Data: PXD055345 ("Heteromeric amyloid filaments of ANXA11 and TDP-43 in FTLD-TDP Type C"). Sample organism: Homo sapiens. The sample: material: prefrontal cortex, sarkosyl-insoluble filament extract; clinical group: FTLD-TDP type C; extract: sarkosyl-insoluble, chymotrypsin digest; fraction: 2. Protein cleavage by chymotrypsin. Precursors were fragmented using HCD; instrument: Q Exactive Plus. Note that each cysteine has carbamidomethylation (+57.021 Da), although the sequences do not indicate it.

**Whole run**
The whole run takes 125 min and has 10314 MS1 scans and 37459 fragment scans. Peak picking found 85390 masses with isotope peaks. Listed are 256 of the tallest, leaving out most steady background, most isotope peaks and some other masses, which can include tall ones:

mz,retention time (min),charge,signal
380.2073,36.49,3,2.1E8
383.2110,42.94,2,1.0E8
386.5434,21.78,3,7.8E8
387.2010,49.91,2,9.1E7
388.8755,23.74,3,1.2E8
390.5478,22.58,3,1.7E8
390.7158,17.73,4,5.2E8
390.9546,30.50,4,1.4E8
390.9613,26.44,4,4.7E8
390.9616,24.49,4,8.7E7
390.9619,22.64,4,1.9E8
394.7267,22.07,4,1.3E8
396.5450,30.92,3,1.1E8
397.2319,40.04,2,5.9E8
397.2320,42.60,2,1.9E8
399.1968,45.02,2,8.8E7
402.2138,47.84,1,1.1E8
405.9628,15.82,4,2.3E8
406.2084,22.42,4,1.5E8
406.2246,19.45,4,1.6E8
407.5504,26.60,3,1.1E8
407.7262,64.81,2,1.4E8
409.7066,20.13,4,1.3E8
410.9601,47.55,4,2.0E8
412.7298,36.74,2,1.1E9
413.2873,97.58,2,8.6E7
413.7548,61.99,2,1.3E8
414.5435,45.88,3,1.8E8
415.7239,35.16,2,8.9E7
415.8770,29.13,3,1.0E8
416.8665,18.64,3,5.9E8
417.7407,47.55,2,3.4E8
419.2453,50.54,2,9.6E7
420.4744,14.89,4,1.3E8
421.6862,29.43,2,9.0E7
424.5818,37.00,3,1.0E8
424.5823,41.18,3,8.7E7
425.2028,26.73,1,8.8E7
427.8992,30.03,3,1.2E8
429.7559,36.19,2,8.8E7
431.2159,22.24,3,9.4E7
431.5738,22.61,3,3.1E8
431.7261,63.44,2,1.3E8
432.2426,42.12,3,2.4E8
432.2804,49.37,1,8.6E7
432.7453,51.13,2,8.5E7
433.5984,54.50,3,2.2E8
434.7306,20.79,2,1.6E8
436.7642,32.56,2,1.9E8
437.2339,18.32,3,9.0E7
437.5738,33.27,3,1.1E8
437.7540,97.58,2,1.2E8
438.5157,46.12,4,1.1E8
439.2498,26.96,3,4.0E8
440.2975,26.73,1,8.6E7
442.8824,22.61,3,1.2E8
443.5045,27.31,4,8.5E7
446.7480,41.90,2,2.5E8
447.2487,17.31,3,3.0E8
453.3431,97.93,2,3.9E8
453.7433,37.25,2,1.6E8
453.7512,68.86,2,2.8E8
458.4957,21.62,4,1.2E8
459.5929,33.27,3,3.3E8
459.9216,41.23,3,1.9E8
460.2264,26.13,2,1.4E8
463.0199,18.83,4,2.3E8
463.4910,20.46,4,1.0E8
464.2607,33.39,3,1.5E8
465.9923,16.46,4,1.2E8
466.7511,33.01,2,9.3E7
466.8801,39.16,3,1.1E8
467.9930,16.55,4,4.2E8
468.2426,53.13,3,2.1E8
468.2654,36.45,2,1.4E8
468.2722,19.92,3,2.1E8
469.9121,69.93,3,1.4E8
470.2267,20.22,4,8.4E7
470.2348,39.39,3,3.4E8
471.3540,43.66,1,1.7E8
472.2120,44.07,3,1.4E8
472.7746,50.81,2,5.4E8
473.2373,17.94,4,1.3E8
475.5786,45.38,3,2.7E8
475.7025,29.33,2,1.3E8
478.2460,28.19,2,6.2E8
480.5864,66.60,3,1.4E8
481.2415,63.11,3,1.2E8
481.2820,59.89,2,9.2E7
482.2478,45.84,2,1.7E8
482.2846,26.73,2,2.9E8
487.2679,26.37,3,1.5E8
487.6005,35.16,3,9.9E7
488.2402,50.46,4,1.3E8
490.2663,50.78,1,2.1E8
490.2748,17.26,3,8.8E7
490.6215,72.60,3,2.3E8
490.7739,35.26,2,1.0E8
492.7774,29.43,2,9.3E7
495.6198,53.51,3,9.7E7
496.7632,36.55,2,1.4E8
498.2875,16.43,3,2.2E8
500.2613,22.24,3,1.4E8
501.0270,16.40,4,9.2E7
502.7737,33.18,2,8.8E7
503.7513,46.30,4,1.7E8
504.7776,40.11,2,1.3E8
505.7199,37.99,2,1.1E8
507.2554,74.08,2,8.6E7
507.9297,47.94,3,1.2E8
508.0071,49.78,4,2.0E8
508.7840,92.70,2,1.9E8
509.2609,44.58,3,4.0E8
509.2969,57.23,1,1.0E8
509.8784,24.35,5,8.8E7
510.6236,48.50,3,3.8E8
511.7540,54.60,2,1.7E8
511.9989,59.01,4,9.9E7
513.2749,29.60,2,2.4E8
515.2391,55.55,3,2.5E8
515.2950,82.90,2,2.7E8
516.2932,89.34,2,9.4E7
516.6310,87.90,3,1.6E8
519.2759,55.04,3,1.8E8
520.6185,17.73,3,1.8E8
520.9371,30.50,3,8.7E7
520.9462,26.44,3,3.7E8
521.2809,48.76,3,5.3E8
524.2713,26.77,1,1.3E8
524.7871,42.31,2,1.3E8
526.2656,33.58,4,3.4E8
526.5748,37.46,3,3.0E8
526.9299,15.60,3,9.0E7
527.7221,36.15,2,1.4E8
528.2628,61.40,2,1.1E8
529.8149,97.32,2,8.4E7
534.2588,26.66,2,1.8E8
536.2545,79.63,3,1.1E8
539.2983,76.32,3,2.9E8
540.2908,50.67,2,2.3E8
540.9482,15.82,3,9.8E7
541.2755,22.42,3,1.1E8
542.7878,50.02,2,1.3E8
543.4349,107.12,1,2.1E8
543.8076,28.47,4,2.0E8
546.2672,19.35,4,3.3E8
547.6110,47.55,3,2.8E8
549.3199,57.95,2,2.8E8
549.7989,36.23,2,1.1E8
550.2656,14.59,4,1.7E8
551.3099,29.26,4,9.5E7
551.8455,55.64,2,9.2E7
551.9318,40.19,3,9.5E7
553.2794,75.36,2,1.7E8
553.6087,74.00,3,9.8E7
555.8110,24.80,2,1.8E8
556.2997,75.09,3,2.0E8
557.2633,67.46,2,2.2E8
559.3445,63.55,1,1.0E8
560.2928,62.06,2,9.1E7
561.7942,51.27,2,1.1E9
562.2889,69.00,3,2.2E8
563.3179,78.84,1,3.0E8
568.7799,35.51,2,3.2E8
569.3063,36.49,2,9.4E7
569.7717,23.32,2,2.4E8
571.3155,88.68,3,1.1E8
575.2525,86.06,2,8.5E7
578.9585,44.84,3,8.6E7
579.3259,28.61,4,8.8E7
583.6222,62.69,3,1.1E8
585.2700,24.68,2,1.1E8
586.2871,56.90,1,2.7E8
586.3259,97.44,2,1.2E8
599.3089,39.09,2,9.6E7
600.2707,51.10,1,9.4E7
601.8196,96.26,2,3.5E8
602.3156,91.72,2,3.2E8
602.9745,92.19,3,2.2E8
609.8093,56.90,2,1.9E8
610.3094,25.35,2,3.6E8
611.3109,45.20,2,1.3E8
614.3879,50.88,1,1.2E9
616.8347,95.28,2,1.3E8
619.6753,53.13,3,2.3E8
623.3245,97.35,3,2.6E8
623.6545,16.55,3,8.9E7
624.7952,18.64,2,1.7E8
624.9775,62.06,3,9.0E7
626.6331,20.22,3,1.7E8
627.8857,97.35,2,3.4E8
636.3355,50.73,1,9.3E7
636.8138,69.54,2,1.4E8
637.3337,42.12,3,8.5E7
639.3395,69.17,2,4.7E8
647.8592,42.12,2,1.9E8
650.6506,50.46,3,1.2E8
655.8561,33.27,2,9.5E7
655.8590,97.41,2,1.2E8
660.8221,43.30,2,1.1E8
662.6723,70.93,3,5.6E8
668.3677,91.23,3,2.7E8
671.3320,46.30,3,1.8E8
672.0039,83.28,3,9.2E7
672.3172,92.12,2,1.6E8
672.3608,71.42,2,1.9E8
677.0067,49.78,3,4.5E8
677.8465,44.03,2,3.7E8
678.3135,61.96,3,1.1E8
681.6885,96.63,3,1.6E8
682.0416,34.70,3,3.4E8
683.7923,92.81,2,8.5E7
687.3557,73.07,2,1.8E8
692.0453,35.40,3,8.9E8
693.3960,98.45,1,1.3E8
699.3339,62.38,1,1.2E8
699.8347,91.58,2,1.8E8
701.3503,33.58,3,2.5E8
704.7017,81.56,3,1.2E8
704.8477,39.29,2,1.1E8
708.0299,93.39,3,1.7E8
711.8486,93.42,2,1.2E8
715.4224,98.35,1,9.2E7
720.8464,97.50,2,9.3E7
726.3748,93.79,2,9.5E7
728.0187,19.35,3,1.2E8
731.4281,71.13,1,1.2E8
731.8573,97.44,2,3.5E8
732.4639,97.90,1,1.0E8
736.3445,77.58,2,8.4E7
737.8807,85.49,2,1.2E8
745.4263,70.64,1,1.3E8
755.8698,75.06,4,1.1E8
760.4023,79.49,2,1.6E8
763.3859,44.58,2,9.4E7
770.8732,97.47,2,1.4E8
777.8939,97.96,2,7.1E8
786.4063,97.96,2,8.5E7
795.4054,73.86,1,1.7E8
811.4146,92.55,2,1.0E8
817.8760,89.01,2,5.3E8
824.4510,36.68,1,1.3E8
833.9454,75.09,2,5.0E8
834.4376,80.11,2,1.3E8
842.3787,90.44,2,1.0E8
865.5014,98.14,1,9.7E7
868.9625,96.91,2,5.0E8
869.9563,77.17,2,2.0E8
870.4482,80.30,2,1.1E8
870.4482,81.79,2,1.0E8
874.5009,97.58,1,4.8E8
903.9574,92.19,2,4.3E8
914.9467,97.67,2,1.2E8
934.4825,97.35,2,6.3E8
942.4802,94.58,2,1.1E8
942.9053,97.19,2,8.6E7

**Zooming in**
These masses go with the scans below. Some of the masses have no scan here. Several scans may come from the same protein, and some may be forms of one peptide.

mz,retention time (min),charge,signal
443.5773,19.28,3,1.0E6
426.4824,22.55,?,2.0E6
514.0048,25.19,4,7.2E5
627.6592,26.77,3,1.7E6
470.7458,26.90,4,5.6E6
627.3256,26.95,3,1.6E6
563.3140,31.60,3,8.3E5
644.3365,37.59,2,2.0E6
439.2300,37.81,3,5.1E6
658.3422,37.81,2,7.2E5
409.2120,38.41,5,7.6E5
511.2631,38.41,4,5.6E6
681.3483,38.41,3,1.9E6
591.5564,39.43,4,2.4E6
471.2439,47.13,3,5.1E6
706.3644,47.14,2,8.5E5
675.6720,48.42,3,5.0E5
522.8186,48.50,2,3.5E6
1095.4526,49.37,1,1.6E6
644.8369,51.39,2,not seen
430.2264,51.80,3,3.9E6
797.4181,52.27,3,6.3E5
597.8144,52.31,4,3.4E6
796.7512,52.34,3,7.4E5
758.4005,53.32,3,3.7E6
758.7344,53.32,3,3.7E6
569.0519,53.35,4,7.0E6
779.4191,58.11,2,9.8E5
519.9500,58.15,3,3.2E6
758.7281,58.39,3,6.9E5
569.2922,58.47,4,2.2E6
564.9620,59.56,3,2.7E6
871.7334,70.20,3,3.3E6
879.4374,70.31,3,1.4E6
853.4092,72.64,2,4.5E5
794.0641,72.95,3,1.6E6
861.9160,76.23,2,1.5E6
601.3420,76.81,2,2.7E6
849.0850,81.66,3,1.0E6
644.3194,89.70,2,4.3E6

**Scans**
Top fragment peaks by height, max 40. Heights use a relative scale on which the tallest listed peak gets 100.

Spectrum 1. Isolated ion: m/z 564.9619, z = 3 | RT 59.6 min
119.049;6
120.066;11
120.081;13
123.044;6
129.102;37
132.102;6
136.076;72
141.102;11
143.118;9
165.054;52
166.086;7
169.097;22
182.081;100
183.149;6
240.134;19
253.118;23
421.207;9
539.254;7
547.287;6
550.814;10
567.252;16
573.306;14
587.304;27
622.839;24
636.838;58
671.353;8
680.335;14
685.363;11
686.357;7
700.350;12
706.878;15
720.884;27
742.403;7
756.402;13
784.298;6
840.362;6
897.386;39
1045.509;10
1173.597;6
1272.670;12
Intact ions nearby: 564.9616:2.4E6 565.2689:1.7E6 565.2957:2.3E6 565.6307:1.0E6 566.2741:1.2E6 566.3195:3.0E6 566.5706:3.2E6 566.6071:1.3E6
Peak labels: {"F immonium": 120.081, "Y immonium": 136.076, "PA-CO internal": 141.102, "PA internal": 169.097, "y1": 182.081, "PAA internal": 240.134, "y2": 253.118, "y4": 421.207, "b10^2": 587.304, "b11^2": 636.838, "b13^2": 720.884, "b14^2": 756.402, "b10": 1173.597, "b11": 1272.670}
Top candidate: KVEVNDRQGFVPAAY
Reliability: 90%
Other possibilities: none in contention
Protein: Spectrin alpha chain, non-erythrocytic 1 (SPTAN1, Q13813)

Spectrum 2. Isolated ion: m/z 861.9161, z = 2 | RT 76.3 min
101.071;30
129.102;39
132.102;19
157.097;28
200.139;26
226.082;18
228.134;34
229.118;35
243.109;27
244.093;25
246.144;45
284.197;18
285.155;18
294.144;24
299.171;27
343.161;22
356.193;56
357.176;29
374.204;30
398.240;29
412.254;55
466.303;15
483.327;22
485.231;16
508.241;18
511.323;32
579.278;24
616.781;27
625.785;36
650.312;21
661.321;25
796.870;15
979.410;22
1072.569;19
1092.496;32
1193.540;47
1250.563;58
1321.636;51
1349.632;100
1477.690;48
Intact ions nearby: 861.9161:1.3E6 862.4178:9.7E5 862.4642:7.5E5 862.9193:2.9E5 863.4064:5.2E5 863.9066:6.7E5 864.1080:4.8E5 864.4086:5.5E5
Peak labels: {"Q immonium": 101.071, "a2": 129.102, "y1": 132.102, "b2": 157.097, "y2-H2O": 228.134, "y2-NH3": 229.118, "QN internal": 243.109, "y2": 246.144, "GVQ internal": 285.155, "y3-H2O": 356.193, "y3-NH3": 357.176, "y3": 374.204, "b12-H2O^2": 616.781, "b12^2": 625.785, "b9": 979.410, "y10": 1072.569, "b10": 1092.496, "b11": 1193.540, "b12": 1250.563, "a13": 1321.636, "b13": 1349.632, "b14": 1477.690}
Top candidate: VGSEDYGRDLTGVQNL
Reliability: 99%
Other possibilities: none in contention
Protein: Spectrin alpha chain, non-erythrocytic 1 (SPTAN1, Q13813)

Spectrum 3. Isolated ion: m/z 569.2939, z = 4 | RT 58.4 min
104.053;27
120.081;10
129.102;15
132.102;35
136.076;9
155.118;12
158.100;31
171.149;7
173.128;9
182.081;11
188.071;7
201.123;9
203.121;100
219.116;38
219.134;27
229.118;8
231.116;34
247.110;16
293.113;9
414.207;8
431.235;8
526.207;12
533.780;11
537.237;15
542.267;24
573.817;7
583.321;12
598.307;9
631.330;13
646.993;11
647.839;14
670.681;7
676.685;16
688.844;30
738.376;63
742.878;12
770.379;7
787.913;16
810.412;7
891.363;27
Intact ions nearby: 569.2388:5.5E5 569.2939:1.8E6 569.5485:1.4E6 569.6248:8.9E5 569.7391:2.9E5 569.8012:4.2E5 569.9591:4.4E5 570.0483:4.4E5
Peak labels: {"y1": 132.102, "y2-H2O": 201.123, "y2": 219.134, "b3": 414.207, "b4": 542.267, "b12^2": 742.878, "b6": 770.379, "y15^2": 810.412}
Top candidate: RQEQIDN(deam)QTRITKEAGSVSL
Reliability: 70%
Other possibilities: RQEQIDNQ(deam)TRITKEAGSVSL (15%); something else (15%)
Protein: Spectrin alpha chain, non-erythrocytic 1 (SPTAN1, Q13813)

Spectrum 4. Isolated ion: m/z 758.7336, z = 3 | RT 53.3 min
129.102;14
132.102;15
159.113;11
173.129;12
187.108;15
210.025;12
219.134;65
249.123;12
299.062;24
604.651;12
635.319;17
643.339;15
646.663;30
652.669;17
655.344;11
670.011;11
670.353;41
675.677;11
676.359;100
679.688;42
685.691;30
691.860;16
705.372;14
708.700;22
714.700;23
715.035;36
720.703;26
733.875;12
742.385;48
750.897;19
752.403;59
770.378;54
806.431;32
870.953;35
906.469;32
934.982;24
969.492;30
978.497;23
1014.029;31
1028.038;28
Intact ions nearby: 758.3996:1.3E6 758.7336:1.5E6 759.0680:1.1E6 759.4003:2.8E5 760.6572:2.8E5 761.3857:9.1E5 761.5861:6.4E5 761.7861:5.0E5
Peak labels: {"y1": 132.102, "SV-CO internal": 159.113, "SV internal": 187.108, "y2": 219.134, "b10^2": 635.319, "b11^2": 691.860, "b12-NH3^2": 733.875, "b12^2": 742.385, "y14^2": 752.403, "b6": 770.378, "b13^2": 806.431, "b14^2": 870.953, "b15^2": 906.469, "b16^2": 934.982, "b17-H2O^2": 969.492, "b17^2": 978.497, "b18^2": 1028.038}
Top candidate: RQEQIDNQTRITKEAGSVSL as its M+1 isotope
Reliability: 99%
Other possibilities: none in contention
Protein: Spectrin alpha chain, non-erythrocytic 1 (SPTAN1, Q13813)

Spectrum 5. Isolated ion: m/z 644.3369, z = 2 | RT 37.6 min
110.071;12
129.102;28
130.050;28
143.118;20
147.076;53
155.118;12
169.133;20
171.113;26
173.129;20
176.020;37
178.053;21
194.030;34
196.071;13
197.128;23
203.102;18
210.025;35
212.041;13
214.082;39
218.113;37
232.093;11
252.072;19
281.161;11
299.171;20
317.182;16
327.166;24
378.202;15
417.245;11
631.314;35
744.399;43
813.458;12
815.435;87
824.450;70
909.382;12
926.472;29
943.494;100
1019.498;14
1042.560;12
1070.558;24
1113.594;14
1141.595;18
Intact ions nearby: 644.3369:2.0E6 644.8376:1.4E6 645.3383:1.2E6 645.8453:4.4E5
Peak labels: {"y1-NH3": 130.050, "y1": 147.076, "b3-H2O": 214.082, "y2": 218.113, "b3": 232.093, "b4-H2O": 327.166, "y5": 631.314, "y6": 744.399, "b8": 813.458, "y7": 815.435, "y8-NH3": 926.472, "y8": 943.494, "a10": 1042.560, "b10": 1070.558, "a11": 1113.594, "b11": 1141.595}
Top candidate: GSSIQALREQAQ
Reliability: 99%
Other possibilities: none in contention
Protein: Spectrin alpha chain, non-erythrocytic 1 (SPTAN1, Q13813)

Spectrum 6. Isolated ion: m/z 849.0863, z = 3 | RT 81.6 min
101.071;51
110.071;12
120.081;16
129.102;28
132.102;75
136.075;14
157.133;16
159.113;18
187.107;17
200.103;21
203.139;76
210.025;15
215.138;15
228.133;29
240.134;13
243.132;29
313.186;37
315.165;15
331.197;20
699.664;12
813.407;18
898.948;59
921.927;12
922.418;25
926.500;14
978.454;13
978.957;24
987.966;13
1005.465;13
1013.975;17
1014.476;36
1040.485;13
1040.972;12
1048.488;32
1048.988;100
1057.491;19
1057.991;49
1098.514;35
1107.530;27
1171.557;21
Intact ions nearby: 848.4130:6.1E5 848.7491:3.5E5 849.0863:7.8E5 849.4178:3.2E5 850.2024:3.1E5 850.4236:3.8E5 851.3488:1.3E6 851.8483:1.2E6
Peak labels: {"Q immonium": 101.071, "H immonium": 110.071, "y1": 132.102, "Y immonium": 136.075, "SV-CO internal": 159.113, "SV internal": 187.107, "QA internal": 200.103, "y2": 203.139, "a2": 215.138, "LN internal": 228.133, "b2": 243.132, "y3-H2O": 313.186, "SVQ internal": 315.165, "y3": 331.197, "b7": 813.407, "b8": 926.500, "b17^2": 978.454, "b17^2 isotope": 978.957, "b18-NH3^2": 1005.465, "b18^2": 1013.975, "b18^2 isotope": 1014.476, "b19-H2O^2": 1048.488, "b19-H2O^2 isotope": 1048.988, "b19^2": 1057.491, "b19^2 isotope": 1057.991, "b20-NH3^2": 1098.514}
Top candidate: IEEKNQALNTDNYGHDLASVQAL as its M+2 isotope
Reliability: 85%
Other possibilities: something else (15%)
Protein: Spectrin alpha chain, non-erythrocytic 1 (SPTAN1, Q13813)

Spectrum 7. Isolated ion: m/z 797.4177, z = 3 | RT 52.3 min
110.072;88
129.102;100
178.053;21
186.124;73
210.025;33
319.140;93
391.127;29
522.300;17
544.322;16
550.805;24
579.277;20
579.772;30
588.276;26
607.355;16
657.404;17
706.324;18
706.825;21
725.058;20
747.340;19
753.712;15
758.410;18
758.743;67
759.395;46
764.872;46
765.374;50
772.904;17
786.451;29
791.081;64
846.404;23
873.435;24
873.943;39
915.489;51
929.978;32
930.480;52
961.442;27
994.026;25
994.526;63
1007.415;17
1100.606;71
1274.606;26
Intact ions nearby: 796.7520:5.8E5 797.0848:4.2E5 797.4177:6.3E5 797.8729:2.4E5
Peak labels: {"y8^2": 522.300, "y4": 544.322, "y9^2": 550.805, "b11-H2O^2": 579.277, "b11-NH3^2": 579.772, "b11^2": 588.276, "y10^2": 607.355, "y5": 657.404, "y20^3": 758.410, "y20^3 isotope": 758.743, "y6": 786.451, "p-NH3^3": 791.081, "y15^2": 873.435, "y15^2 isotope": 873.943, "y7": 915.489, "y16^2": 929.978, "y16^2 isotope": 930.480, "y17^2": 994.026, "y17^2 isotope": 994.526, "y9": 1100.606}
Top candidate: DTGKKLSDDNTIGKEEIQQRL as its M+2 isotope
Reliability: 99%
Other possibilities: none in contention
Protein: Spectrin alpha chain, non-erythrocytic 1 (SPTAN1, Q13813)

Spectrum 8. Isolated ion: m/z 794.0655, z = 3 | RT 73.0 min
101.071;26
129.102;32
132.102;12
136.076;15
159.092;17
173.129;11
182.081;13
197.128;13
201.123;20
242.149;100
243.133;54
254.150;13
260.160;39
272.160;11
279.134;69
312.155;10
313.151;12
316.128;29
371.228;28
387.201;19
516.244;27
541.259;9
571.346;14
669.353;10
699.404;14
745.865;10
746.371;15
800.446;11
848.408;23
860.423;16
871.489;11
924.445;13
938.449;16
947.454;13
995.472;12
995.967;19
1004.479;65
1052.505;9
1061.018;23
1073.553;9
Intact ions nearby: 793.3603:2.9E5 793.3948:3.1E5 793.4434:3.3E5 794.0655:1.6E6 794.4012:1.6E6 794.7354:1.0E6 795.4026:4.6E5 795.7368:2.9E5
Peak labels: {"Q immonium": 101.071, "y1": 132.102, "Y immonium": 136.076, "a2": 173.129, "b2": 201.123, "y2-H2O": 242.149, "y2-NH3": 243.133, "y2": 260.160, "b3-H2O": 312.155, "PTN internal": 313.151, "EKL internal": 371.228, "b5": 571.346, "b6": 699.404, "b7": 800.446, "b15^2": 848.408, "b8": 871.489, "b17-H2O^2": 938.449, "b17^2": 947.454, "b18-H2O^2": 995.472, "b18-NH3^2": 995.967, "b18^2": 1004.479, "b19-NH3^2": 1052.505, "b19^2": 1061.018, "b10": 1073.553}
Top candidate: ISEKLQTASDESYKDPTNIQL
Reliability: 99%
Other possibilities: none in contention
Protein: a variant or close relative of Spectrin alpha chain, non-erythrocytic 1 (SPTAN1, Q13813)

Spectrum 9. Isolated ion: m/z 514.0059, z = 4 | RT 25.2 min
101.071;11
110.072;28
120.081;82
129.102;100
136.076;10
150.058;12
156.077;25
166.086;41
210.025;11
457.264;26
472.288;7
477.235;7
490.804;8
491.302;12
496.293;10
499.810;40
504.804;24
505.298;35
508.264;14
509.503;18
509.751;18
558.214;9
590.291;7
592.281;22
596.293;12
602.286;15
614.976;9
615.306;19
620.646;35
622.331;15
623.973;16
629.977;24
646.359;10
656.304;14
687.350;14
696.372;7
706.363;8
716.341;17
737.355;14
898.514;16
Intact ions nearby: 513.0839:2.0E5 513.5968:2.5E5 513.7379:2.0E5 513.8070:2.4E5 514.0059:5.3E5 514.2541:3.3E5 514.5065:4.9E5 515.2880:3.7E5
Peak labels: {"Q immonium": 101.071, "H immonium": 110.072, "F immonium": 120.081, "y1": 166.086, "p-H2O^4": 509.503, "p-NH3^4": 509.751, "b15^3": 596.293, "b9^2": 602.286, "y6": 622.331, "b16^3": 629.977, "y12^2": 687.350, "b11^2": 716.341, "y7": 737.355}
Top candidate: ERHQEHRTEIDARAGTF
Reliability: 90%
Other possibilities: none in contention
Protein: Spectrin alpha chain, non-erythrocytic 1 (SPTAN1, Q13813)

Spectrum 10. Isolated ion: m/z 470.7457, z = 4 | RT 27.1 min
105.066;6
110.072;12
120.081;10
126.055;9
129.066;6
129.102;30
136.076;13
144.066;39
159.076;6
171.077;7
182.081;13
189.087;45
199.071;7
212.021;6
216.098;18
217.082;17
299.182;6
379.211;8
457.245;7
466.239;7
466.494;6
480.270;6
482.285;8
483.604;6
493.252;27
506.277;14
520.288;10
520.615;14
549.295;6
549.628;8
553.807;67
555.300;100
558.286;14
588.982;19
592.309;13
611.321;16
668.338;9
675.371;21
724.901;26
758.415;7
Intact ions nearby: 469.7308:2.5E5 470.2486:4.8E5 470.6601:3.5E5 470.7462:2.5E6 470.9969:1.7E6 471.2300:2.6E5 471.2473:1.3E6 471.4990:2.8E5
Peak labels: {"F immonium": 120.081, "a2": 189.087, "b2-H2O": 199.071, "SQ internal": 216.098, "b2": 217.082, "y3": 379.211, "p-H2O^4": 466.239, "p-NH3^4": 466.494, "y12^3": 483.604, "y4": 493.252, "y9^2": 553.807, "y14^3": 555.300, "y15^3": 588.982, "y10^2": 611.321, "y11^2": 675.371, "y12^2": 724.901}
Top candidate: DTSQVKDKRDTINGRF
Reliability: 99%
Other possibilities: none in contention
Protein: Spectrin alpha chain, non-erythrocytic 1 (SPTAN1, Q13813)

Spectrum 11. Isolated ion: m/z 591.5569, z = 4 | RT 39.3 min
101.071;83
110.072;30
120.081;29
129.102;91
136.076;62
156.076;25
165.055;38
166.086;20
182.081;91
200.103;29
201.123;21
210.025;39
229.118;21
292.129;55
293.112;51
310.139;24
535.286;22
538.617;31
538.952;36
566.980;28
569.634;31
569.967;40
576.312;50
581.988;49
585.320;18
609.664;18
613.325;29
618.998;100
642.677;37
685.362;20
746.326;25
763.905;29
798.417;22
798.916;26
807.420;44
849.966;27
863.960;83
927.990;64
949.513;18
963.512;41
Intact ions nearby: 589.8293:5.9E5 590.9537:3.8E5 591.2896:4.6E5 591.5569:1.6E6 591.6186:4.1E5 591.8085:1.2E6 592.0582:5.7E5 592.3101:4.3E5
Peak labels: {"Q immonium": 101.071, "Y immonium": 136.076, "y1": 182.081, "QA internal": 200.103, "SL internal": 201.123, "DL internal": 229.118, "y2-H2O": 292.129, "y2-NH3": 293.112, "y2": 310.139, "b14^3": 538.617, "b14^3 isotope": 538.952, "b15^3": 576.312, "b16^3": 618.998, "b17^3": 642.677, "b18^3": 685.362, "b13^2": 763.905, "b14-H2O^2": 798.417, "b14-H2O^2 isotope": 798.916, "b14^2": 807.420, "b15^2": 863.960, "b16^2": 927.990, "b17^2": 963.512}
Top candidate: KAKASQRRQDLEDSLQAQQY
Reliability: 90%
Other possibilities: none in contention
Protein: Spectrin alpha chain, non-erythrocytic 1 (SPTAN1, Q13813)

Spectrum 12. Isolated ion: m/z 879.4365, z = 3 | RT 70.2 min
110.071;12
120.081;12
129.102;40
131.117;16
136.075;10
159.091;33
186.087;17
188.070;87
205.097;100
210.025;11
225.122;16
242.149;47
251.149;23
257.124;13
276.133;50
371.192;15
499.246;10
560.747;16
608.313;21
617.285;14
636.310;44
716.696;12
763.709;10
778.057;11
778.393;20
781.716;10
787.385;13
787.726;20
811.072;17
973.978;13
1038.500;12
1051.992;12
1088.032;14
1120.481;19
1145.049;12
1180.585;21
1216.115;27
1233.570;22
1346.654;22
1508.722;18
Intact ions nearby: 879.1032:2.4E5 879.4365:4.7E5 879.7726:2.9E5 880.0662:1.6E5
Peak labels: {"H immonium": 110.071, "W immonium": 159.091, "NA internal": 186.087, "y1": 205.097, "b2-NH3": 225.122, "b2": 242.149, "NAA internal": 257.124, "y2": 276.133, "b3": 371.192, "b4": 499.246, "b9^2": 560.747, "a5": 608.313, "b10^2": 617.285, "b5": 636.310, "b16^2": 973.978, "b17^2": 1038.500, "b18^2": 1088.032, "b9": 1120.481, "b19^2": 1145.049, "b20^2": 1180.585, "b21^2": 1216.115, "b10": 1233.570, "b11": 1346.654}
Top candidate: IQEQHPEEELIKTKQDEVNAAW as its M+1 isotope
Reliability: 99%
Other possibilities: none in contention
Protein: Spectrin alpha chain, non-erythrocytic 1 (SPTAN1, Q13813)

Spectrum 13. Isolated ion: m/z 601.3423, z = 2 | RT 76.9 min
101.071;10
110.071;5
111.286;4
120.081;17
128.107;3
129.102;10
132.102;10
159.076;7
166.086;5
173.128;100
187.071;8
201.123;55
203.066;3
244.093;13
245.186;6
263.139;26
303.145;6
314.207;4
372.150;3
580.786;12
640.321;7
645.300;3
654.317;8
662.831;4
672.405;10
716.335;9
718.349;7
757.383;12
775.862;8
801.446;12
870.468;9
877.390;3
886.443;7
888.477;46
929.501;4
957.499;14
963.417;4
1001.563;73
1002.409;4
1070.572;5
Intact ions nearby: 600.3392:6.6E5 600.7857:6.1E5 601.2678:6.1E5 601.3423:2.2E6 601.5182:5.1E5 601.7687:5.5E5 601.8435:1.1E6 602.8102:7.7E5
Peak labels: {"y1": 132.102, "a2": 173.128, "b2": 201.123, "y2": 245.186, "b3": 314.207, "y6": 672.405, "y7": 801.446, "y8-H2O": 870.468, "y8": 888.477, "a9": 929.501, "b9": 957.499, "y9": 1001.563}
Top candidate: TVLSEERAALL
Reliability: 99%
Other possibilities: none in contention
Protein: Spectrin alpha chain, non-erythrocytic 1 (SPTAN1, Q13813)

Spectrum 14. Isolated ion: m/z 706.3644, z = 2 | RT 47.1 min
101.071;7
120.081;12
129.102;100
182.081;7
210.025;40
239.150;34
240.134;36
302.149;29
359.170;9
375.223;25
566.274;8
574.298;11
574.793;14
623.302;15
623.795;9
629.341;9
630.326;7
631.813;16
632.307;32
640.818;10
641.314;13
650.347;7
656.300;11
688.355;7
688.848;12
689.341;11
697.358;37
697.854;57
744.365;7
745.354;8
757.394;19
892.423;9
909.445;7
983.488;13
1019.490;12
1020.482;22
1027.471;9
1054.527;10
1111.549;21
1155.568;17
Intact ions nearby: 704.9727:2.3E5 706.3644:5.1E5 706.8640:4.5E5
Peak labels: {"a1": 101.071, "F immonium": 120.081, "b2-H2O": 239.150, "b2-NH3": 240.134, "y3": 375.223, "b9-H2O^2": 574.298, "b9-NH3^2": 574.793, "b5-H2O": 629.341, "b5-NH3": 630.326, "b10-H2O^2": 631.813, "b10-NH3^2": 632.307, "b10^2": 640.818, "b10^2 isotope": 641.314, "y5": 650.347, "p-H2O^2": 697.358, "p-NH3^2": 697.854, "b6-H2O": 744.365, "b6-NH3": 745.354, "b7-NH3": 892.423, "b7": 909.445, "b8-H2O": 1019.490, "b8-NH3": 1020.482, "y8": 1027.471, "y9": 1155.568}
Top candidate: QKKFDDFQKDL
Reliability: 99%
Other possibilities: none in contention
Protein: Spectrin alpha chain, non-erythrocytic 1 (SPTAN1, Q13813)

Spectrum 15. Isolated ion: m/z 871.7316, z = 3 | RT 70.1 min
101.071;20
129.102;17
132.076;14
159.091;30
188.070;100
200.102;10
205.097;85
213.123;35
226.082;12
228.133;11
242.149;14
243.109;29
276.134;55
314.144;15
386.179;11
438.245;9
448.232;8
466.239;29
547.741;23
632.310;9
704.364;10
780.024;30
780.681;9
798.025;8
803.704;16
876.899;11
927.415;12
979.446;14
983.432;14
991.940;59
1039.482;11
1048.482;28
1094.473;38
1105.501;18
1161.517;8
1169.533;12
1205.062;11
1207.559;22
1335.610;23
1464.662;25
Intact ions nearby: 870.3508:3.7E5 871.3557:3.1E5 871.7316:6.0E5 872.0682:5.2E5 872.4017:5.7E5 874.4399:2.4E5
Peak labels: {"Q immonium": 101.071, "W immonium": 159.091, "QA internal": 200.102, "y1": 205.097, "LN internal": 228.133, "b2": 242.149, "NQ internal": 243.109, "y2": 276.134, "NQA internal": 314.144, "y3-H2O": 386.179, "a4": 438.245, "b4-H2O": 448.232, "b4": 466.239, "b10^2": 547.741, "b15^2": 876.899, "b16^2": 927.415, "b9": 979.446, "b17-NH3^2": 983.432, "b17^2": 991.940, "b18-H2O^2": 1039.482, "b18^2": 1048.482, "b10": 1094.473, "b19^2": 1105.501, "b20^2": 1169.533, "b21^2": 1205.062, "b11": 1207.559, "b12": 1335.610, "b13": 1464.662}
Top candidate: IQSHPESAEDLQEKCTELNQAW
Reliability: 99%
Other possibilities: none in contention
Protein: Spectrin alpha chain, non-erythrocytic 1 (SPTAN1, Q13813)

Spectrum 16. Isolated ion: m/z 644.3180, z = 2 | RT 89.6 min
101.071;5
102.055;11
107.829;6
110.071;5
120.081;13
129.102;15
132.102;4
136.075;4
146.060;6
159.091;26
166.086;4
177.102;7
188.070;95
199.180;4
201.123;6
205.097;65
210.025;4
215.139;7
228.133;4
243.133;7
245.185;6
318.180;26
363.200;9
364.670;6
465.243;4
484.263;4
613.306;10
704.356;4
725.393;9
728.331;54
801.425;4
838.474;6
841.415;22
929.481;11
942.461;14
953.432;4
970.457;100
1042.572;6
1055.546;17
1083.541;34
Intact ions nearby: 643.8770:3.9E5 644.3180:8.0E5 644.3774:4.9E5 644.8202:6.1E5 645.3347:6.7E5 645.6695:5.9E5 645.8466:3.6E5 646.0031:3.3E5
Peak labels: {"E immonium": 102.055, "W immonium": 159.091, "y1": 205.097, "IE-CO internal": 215.139, "IE internal": 243.133, "y2": 318.180, "b6^2": 364.670, "b4": 484.263, "b5": 613.306, "b6": 728.331, "b7": 841.415, "a8": 942.461, "b8-NH3": 953.432, "b8": 970.457, "a9": 1055.546, "b9": 1083.541}
Top candidate: NRNVEDIELW
Reliability: 99%
Other possibilities: none in contention
Protein: Spectrin alpha chain, non-erythrocytic 1 (SPTAN1, Q13813)

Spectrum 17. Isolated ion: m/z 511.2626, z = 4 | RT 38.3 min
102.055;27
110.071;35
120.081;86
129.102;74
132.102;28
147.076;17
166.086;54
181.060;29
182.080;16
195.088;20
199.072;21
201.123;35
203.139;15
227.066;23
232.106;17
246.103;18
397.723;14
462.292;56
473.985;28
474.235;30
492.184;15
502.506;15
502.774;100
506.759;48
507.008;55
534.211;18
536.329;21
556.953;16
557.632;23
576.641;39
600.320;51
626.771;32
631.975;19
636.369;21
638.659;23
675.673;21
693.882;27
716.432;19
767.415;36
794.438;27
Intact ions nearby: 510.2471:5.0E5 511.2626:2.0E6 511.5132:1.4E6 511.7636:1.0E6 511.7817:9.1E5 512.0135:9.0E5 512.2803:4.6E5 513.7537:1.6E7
Peak labels: {"E immonium": 102.055, "H immonium": 110.071, "F immonium": 120.081, "y1": 132.102, "GH internal": 195.088, "y2": 203.139, "b2-NH3": 227.066, "b5-H2O^2": 246.103, "b5-NH3": 492.184, "p-H2O^4": 506.759, "p-NH3^4": 507.008, "b10-H2O^2": 534.211, "y9^2": 536.329, "y14^3": 557.632, "y15^3": 576.641, "y16^3": 600.320, "y11^2": 636.369, "y17^3": 638.659, "y12^2": 693.882, "y6": 716.432, "y13^2": 767.415}
Top candidate: QDAGHFDAENIKKKQEAL
Reliability: 99%
Other possibilities: none in contention
Protein: Spectrin alpha chain, non-erythrocytic 1 (SPTAN1, Q13813)

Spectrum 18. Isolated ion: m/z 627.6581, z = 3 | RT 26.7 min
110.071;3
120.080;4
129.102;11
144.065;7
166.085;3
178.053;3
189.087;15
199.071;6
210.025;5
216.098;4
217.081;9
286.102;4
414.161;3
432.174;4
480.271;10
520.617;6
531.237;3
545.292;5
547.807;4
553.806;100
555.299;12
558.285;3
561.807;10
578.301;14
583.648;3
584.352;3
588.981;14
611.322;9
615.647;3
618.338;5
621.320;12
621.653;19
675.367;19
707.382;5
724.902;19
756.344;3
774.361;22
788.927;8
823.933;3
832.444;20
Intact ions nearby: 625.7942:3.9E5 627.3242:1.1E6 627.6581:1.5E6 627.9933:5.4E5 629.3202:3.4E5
Peak labels: {"F immonium": 120.080, "y1": 166.085, "a2": 189.087, "b2-H2O": 199.071, "SQ internal": 216.098, "b2": 217.081, "b3-H2O": 286.102, "b4-H2O": 414.161, "b4": 432.174, "b5": 531.237, "y9-NH3^2": 545.292, "y9^2": 553.806, "y14^3": 555.299, "y15^3": 588.981, "y10^2": 611.322, "p-H2O^3": 621.320, "p-NH3^3": 621.653, "y11^2": 675.367, "y6": 707.382, "y12^2": 724.902, "b7-H2O": 756.344, "b7": 774.361, "y13^2": 788.927, "y14-NH3^2": 823.933, "y14^2": 832.444}
Top candidate: DTSQVKDKRDTINGRF as its M+1 isotope
Reliability: 99%
Other possibilities: none in contention
Protein: Spectrin alpha chain, non-erythrocytic 1 (SPTAN1, Q13813)

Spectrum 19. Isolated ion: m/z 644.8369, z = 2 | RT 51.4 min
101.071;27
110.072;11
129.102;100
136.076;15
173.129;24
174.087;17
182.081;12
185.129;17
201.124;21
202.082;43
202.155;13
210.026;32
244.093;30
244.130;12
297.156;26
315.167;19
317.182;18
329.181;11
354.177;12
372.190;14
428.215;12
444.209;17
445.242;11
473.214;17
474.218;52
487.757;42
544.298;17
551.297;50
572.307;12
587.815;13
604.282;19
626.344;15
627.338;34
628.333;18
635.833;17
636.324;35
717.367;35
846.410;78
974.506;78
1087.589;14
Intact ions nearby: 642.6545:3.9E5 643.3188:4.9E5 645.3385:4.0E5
Peak labels: {"SI-CO internal": 173.129, "a2": 174.087, "SI internal": 201.124, "b2": 202.082, "NE internal": 244.093, "b3-H2O": 297.156, "b3": 315.167, "y3-NH3": 473.214, "y7^2": 487.757, "y8^2": 544.298, "b5": 572.307, "y9^2": 587.815, "y4": 604.282, "p-H2O^2": 635.833, "p-NH3^2": 636.324, "y5": 717.367, "y6": 846.410, "y7": 974.506, "y8": 1087.589}
Top candidate: NSIKELNERW
Reliability: 99%
Other possibilities: none in contention
Protein: Spectrin alpha chain, non-erythrocytic 1 (SPTAN1, Q13813)

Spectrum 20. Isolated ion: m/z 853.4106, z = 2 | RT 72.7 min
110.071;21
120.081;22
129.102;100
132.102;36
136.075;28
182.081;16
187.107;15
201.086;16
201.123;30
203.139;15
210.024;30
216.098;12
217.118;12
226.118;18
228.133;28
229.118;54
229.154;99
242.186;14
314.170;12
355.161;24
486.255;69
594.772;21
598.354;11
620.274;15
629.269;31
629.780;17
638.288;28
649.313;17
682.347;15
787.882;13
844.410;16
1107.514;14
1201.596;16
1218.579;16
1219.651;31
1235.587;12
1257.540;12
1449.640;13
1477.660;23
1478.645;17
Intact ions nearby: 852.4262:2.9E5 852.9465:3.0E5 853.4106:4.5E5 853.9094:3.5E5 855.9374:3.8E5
Peak labels: {"y1": 132.102, "y2": 203.139, "b2": 228.133, "y3-H2O": 314.170, "b11^2": 594.772, "b12-NH3^2": 629.780, "b12^2": 638.288, "p-H2O^2": 844.410}
Top candidate: LNTEDKGDSLDSVEAL
Reliability: 90%
Other possibilities: none in contention
Protein: Spectrin alpha chain, non-erythrocytic 1 (SPTAN1, Q13813)

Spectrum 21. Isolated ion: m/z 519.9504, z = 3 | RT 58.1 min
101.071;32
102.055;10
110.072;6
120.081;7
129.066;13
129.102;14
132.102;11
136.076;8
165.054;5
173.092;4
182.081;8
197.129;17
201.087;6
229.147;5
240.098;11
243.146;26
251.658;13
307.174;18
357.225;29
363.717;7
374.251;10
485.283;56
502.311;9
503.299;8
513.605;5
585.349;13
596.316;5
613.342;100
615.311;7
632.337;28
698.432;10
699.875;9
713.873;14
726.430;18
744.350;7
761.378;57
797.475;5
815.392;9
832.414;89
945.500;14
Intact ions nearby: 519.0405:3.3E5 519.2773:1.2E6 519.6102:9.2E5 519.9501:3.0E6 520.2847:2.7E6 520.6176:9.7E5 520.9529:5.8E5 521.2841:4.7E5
Peak labels: {"Q immonium": 101.071, "E immonium": 102.055, "y1": 132.102, "AE-CO internal": 173.092, "AE internal": 201.087, "b4^2": 243.146, "b5^2": 307.174, "b3": 357.225, "b6^2": 363.717, "b4": 485.283, "y4": 503.299, "a5": 585.349, "b5-NH3": 596.316, "b5": 613.342, "y5-NH3": 615.311, "y5": 632.337, "a6": 698.432, "b12^2": 713.873, "b6": 726.430, "y6-NH3": 744.350, "y6": 761.378, "y7-NH3": 815.392, "y7": 832.414, "y8": 945.500}
Top candidate: RSLQQLAEERSQL
Reliability: 99%
Other possibilities: none in contention
Protein: Spectrin alpha chain, non-erythrocytic 1 (SPTAN1, Q13813)

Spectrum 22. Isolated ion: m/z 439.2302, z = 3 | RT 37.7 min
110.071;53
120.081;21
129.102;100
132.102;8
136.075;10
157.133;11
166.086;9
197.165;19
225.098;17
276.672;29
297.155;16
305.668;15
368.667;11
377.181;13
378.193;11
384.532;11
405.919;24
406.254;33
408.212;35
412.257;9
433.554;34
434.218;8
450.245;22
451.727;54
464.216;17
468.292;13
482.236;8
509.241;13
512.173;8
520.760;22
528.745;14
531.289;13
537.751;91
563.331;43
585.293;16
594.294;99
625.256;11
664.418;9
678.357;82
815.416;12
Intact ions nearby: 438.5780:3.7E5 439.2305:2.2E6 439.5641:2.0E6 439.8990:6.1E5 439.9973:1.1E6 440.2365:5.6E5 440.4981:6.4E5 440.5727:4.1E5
Peak labels: {"H immonium": 110.071, "F immonium": 120.081, "y1": 166.086, "SH internal": 225.098, "b7-NH3^2": 368.667, "b7^2": 377.181, "y6^2": 408.212, "p-NH3^3": 433.554, "y3": 450.245, "y7^2": 451.727, "y8^2": 509.241, "y9-H2O^2": 528.745, "y9^2": 537.751, "y4": 563.331, "y10-H2O^2": 585.293, "y10^2": 594.294, "y5": 678.357, "y6": 815.416}
Top candidate: KLGDSHDLQRF
Reliability: 99%
Other possibilities: none in contention
Protein: Spectrin alpha chain, non-erythrocytic 1 (SPTAN1, Q13813)

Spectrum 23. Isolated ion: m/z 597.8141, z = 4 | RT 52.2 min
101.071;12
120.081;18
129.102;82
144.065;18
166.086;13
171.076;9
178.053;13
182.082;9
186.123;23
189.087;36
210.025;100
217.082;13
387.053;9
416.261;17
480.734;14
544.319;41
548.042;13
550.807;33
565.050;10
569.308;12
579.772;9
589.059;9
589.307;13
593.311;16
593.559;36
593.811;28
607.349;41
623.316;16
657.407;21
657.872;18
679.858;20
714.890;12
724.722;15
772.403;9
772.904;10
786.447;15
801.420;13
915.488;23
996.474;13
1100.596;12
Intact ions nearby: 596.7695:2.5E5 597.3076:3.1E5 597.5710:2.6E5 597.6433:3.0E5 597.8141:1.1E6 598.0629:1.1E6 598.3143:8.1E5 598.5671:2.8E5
Peak labels: {"Q immonium": 101.071, "GK internal": 186.123, "a2": 189.087, "b2": 217.082, "y3": 416.261, "b9^2": 480.734, "y4": 544.319, "y9^2": 550.807, "b11-NH3^2": 579.772, "p-H2O^4": 593.311, "p-NH3^4": 593.559, "p-NH3^4 isotope": 593.811, "y10^2": 607.349, "y5": 657.407, "y11^2": 657.872, "y12^2": 714.890, "y19^3": 724.722, "y13^2": 772.403, "y13^2 isotope": 772.904, "y6": 786.447, "y7": 915.488, "y9": 1100.596}
Top candidate: DTGKKLSDDNTIGKEEIQQRL
Reliability: 99%
Other possibilities: none in contention
Protein: Spectrin alpha chain, non-erythrocytic 1 (SPTAN1, Q13813)

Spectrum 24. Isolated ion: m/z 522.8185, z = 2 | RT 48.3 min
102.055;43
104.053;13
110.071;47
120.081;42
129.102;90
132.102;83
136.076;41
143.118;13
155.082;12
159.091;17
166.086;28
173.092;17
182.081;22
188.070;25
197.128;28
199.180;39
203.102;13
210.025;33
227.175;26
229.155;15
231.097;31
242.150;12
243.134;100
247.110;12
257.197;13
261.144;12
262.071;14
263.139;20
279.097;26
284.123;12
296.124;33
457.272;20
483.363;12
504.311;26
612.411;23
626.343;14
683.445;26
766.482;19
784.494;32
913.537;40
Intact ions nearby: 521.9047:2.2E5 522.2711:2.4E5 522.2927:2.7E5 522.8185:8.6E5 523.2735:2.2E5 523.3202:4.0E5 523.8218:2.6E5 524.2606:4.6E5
Peak labels: {"E immonium": 102.055, "y1": 132.102, "y2-H2O": 243.134, "b2": 257.197, "y2": 261.144, "b8^2": 457.272, "b4": 483.363, "b5": 612.411, "b6": 683.445, "b7-H2O": 766.482, "b7": 784.494, "b8": 913.537}
Top candidate: KKLLEATEL
Reliability: 99%
Other possibilities: none in contention
Protein: Spectrin alpha chain, non-erythrocytic 1 (SPTAN1, Q13813)

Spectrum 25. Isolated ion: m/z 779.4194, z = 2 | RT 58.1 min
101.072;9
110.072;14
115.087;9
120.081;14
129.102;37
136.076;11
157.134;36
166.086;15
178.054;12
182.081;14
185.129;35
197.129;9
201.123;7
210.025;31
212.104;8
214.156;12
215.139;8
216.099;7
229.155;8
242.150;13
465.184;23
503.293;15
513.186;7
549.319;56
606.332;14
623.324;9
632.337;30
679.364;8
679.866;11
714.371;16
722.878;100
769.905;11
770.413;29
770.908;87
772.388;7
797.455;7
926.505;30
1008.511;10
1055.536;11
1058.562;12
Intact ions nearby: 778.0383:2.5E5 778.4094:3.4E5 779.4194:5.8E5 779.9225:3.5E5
Peak labels: {"Q immonium": 101.072, "y2-H2O": 242.150, "y4": 503.293, "b10^2": 606.332, "y5": 632.337, "p-H2O^2": 770.413, "p-NH3^2": 770.908, "b7": 797.455, "b8": 926.505, "b9": 1055.536}
Top candidate: RSLQQLAEERSQL
Reliability: 90%
Other possibilities: none in contention
Protein: Spectrin alpha chain, non-erythrocytic 1 (SPTAN1, Q13813)

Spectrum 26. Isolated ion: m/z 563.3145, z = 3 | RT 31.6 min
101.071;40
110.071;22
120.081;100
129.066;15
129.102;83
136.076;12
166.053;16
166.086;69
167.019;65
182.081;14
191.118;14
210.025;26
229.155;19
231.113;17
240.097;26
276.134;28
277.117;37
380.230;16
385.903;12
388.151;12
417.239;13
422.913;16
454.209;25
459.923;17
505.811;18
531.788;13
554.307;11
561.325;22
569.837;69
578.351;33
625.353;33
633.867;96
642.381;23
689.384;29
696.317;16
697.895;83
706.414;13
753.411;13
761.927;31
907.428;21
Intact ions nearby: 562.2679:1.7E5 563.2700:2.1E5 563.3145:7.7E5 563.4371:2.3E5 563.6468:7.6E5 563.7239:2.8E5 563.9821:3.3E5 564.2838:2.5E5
Peak labels: {"Q immonium": 101.071, "F immonium": 120.081, "y1": 166.086, "y2-H2O": 276.134, "y2-NH3": 277.117, "b9^2": 505.811, "b10-NH3^2": 561.325, "b10^2": 569.837, "b11-NH3^2": 625.353, "b11^2": 633.867, "b12-NH3^2": 689.384, "b12^2": 697.895, "b13-NH3^2": 753.411, "b13^2": 761.927}
Top candidate: KGIKLREANQQQQF
Reliability: 90%
Other possibilities: none in contention
Protein: Spectrin alpha chain, non-erythrocytic 1 (SPTAN1, Q13813)

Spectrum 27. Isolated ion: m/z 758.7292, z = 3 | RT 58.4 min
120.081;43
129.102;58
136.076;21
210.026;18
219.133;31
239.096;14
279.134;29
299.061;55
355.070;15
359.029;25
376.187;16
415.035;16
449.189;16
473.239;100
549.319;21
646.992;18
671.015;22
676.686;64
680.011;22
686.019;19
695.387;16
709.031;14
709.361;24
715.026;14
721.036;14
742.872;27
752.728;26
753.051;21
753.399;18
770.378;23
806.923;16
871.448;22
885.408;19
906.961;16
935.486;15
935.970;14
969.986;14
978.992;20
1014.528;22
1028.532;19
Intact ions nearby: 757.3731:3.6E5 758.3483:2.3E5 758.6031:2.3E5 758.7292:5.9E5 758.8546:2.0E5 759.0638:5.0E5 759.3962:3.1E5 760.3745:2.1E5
Peak labels: {"y2": 219.133, "y13^2": 695.387, "b12^2": 742.872, "p-H2O^3": 752.728, "p-NH3^3": 753.051, "b6": 770.378, "b13^2": 806.923, "b14^2": 871.448, "b7": 885.408, "b15^2": 906.961, "b16^2": 935.486, "b17-H2O^2": 969.986, "b17^2": 978.992, "b18^2": 1028.532}
Top candidate: RQEQIDN(deam)QTRITKEAGSVSL
Reliability: 90%
Other possibilities: none in contention
Protein: Spectrin alpha chain, non-erythrocytic 1 (SPTAN1, Q13813)

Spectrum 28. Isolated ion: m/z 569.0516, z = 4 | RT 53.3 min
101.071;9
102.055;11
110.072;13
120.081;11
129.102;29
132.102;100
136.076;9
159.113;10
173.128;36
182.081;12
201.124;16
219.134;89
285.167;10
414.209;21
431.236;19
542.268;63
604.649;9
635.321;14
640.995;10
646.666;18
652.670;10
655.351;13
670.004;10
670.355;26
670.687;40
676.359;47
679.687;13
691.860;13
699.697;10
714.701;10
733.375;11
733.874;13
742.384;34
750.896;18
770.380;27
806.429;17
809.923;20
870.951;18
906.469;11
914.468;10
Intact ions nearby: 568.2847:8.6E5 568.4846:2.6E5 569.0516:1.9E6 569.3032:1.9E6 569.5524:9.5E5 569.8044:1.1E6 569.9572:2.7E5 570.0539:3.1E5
Relative to scan 27, the neutral mass is about 0.99 Da lighter. Shared peaks include that scan's b6 and y2. Moved by the same mass, divided by the ion's charge: scan 27's b12^2 to 742.384, b13^2 to 806.429, b14^2 to 870.951, b15^2 to 906.469.
Peak labels: {"Q immonium": 101.071, "E immonium": 102.055, "y1": 132.102, "y2-H2O": 201.124, "y2": 219.134, "b2": 285.167, "b3": 414.209, "b4": 542.268, "b15^3": 604.649, "b10^2": 635.321, "b17^3": 652.670, "b5": 655.351, "b11^2": 691.860, "b19^3": 714.701, "b12-H2O^2": 733.375, "b12-NH3^2": 733.874, "b12^2": 742.384, "b6": 770.380, "b13^2": 806.429, "y15^2": 809.923, "b14^2": 870.951, "b15^2": 906.469}
Top candidate: RQEQIDNQTRITKEAGSVSL
Reliability: 99%
Other possibilities: none in contention
Protein: Spectrin alpha chain, non-erythrocytic 1 (SPTAN1, Q13813)

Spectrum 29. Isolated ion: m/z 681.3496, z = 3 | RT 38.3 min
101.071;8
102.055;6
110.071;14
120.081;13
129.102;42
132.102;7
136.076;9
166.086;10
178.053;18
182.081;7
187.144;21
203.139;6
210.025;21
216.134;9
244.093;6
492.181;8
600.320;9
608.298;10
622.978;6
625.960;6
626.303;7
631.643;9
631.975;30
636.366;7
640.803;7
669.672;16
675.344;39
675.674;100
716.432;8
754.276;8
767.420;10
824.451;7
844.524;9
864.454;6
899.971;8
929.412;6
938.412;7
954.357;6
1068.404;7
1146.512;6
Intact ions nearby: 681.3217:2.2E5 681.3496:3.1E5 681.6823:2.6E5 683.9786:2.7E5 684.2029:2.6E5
Same neutral mass as scan 17, at another charge and at about the same time. The peaks in common include scan 17's y1, y2, y6, y11^2, y13^2 and y16^3.
Peak labels: {"a1": 101.071, "E immonium": 102.055, "H immonium": 110.071, "F immonium": 120.081, "y1": 132.102, "y2": 203.139, "b2": 244.093, "b5-NH3": 492.181, "y16^3": 600.320, "y11^2": 636.366, "p-H2O^3": 675.344, "p-NH3^3": 675.674, "y6": 716.432, "b7-NH3": 754.276, "y13^2": 767.420, "y7": 844.524, "y15^2": 864.454, "y16^2": 899.971, "b9-NH3": 954.357, "b10-NH3": 1068.404}
Top candidate: QDAGHFDAENIKKKQEAL
Reliability: 90%
Other possibilities: none in contention
Protein: Spectrin alpha chain, non-erythrocytic 1 (SPTAN1, Q13813)

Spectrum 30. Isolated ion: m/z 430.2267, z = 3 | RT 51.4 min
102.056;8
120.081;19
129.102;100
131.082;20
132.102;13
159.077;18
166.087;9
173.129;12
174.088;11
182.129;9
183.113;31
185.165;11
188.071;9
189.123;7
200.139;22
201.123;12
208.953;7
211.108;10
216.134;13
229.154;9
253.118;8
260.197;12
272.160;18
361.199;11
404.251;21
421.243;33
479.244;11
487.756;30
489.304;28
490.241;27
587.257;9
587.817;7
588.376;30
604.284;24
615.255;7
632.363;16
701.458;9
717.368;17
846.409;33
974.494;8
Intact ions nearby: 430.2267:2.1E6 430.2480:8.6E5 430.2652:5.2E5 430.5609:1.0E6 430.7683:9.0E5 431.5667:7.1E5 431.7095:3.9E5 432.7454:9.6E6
Same neutral mass as scan 19, in a different charge state and at about the same time. The peaks in common include that scan's y4, y5, y6, y7^2 and y9^2.
Peak labels: {"E immonium": 102.056, "a2": 174.088, "y2": 361.199, "y7-NH3^2": 479.244, "y7^2": 487.756, "y3": 490.241, "y4-NH3": 587.257, "y9^2": 587.817, "y4": 604.284, "y5": 717.368, "y6": 846.409}
Top candidate: NSIKELNERW
Reliability: 99%
Other possibilities: none in contention
Protein: Spectrin alpha chain, non-erythrocytic 1 (SPTAN1, Q13813)

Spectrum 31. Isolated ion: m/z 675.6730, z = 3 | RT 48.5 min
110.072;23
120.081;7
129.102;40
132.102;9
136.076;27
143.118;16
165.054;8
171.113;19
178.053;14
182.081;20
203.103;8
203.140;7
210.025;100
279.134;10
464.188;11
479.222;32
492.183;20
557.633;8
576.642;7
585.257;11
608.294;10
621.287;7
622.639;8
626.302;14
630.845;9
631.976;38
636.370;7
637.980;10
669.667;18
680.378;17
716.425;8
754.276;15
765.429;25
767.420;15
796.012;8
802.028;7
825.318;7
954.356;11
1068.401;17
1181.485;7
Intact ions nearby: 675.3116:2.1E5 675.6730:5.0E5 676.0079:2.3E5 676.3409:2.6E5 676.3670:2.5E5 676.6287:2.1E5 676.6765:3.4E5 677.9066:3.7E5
Relative to scan 17, this peptide measures about 17.02 Da lighter. The peaks in common include scan 17's y1, y2, y6, y11^2, y13^2 and y15^3.
Peak labels: {"H immonium": 110.072, "F immonium": 120.081, "y1": 132.102, "y2": 203.140, "a5": 464.188, "b5": 492.183, "y15^3": 576.642, "y11^2": 636.370, "p-H2O^3": 669.667, "y6": 716.425, "b7": 754.276, "y13^2": 767.420, "b8": 825.318, "b9": 954.356, "b10": 1068.401, "b11": 1181.485}
Top candidate: (pyro)-QDAGHFDAENIKKKQEAL
Reliability: 99%
Other possibilities: none in contention
Protein: Spectrin alpha chain, non-erythrocytic 1 (SPTAN1, Q13813)

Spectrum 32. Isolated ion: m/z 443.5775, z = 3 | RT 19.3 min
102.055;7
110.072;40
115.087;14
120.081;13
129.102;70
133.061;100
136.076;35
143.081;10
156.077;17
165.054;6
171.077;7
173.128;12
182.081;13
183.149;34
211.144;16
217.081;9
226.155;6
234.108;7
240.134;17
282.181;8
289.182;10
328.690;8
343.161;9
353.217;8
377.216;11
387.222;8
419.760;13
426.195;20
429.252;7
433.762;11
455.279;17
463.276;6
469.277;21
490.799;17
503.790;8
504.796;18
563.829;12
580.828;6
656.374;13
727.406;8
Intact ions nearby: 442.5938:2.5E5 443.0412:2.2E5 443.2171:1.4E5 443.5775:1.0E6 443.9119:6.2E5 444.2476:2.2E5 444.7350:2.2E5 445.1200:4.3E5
Peak labels: {"E immonium": 102.055, "y1": 133.061, "y2-NH3": 217.081, "y2": 234.108, "PIA internal": 282.181, "b5^2": 328.690, "PIAA internal": 353.217, "b6^2": 377.216, "b7^2": 433.762, "b8^2": 469.277, "b9^2": 504.796, "b5": 656.374}
Top candidate: IREKEPIAASTN
Reliability: 99%
Other possibilities: none in contention
Protein: Spectrin alpha chain, non-erythrocytic 1 (SPTAN1, Q13813)

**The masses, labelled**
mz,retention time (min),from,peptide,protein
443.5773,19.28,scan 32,IREKEPIAASTN,SPTAN1
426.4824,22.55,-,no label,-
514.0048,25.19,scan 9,ERHQEHRTEIDARAGTF,SPTAN1
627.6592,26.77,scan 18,DTSQVKDKRDTINGRF as its M+1 isotope,SPTAN1
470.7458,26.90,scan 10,DTSQVKDKRDTINGRF,SPTAN1
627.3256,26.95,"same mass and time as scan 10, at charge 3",DTSQVKDKRDTINGRF,SPTAN1
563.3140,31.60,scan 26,KGIKLREANQQQQF,SPTAN1
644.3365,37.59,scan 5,GSSIQALREQAQ,SPTAN1
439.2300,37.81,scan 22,KLGDSHDLQRF,SPTAN1
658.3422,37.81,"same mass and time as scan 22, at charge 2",KLGDSHDLQRF,SPTAN1
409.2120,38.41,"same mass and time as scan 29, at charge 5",QDAGHFDAENIKKKQEAL,SPTAN1
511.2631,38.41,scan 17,QDAGHFDAENIKKKQEAL,SPTAN1
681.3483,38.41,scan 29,QDAGHFDAENIKKKQEAL,SPTAN1
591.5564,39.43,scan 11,KAKASQRRQDLEDSLQAQQY,SPTAN1
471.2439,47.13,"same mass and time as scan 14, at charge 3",QKKFDDFQKDL,SPTAN1
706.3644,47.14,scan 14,QKKFDDFQKDL,SPTAN1
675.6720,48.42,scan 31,(pyro)-QDAGHFDAENIKKKQEAL,SPTAN1
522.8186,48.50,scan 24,KKLLEATEL,SPTAN1
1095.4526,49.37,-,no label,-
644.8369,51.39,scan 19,NSIKELNERW,SPTAN1
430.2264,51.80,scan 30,NSIKELNERW,SPTAN1
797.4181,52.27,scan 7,DTGKKLSDDNTIGKEEIQQRL as its M+2 isotope,SPTAN1
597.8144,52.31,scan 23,DTGKKLSDDNTIGKEEIQQRL,SPTAN1
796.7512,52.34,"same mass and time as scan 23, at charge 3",DTGKKLSDDNTIGKEEIQQRL,SPTAN1
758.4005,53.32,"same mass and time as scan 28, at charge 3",RQEQIDNQTRITKEAGSVSL,SPTAN1
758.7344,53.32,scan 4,RQEQIDNQTRITKEAGSVSL as its M+1 isotope,SPTAN1
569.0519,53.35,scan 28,RQEQIDNQTRITKEAGSVSL,SPTAN1
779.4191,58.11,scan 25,RSLQQLAEERSQL,SPTAN1
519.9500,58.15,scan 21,RSLQQLAEERSQL,SPTAN1
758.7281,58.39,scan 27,RQEQIDN(deam)QTRITKEAGSVSL,SPTAN1
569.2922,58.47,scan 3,RQEQIDN(deam)QTRITKEAGSVSL (site uncertain),SPTAN1
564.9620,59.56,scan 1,KVEVNDRQGFVPAAY,SPTAN1
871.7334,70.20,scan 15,IQSHPESAEDLQEKCTELNQAW,SPTAN1
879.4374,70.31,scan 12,IQEQHPEEELIKTKQDEVNAAW as its M+1 isotope,SPTAN1
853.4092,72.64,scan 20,LNTEDKGDSLDSVEAL,SPTAN1
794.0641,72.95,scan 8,ISEKLQTASDESYKDPTNIQL,a variant or close relative of SPTAN1
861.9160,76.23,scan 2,VGSEDYGRDLTGVQNL,SPTAN1
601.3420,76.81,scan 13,TVLSEERAALL,SPTAN1
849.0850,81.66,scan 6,IEEKNQALNTDNYGHDLASVQAL as its M+2 isotope,SPTAN1
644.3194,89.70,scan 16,NRNVEDIELW,SPTAN1

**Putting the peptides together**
- Scans 1, 2, 3, 4, 5, 6, 7, 8, 9, 10, 11, 12, 13, 14, 15, 16, 17, 18, 19, 20, 21, 22, 23, 24, 25, 26, 27, 28, 29, 30, 31 and 32: 23 peptides of Spectrin alpha chain, non-erythrocytic 1 (SPTAN1, Q13813) or of its close relatives.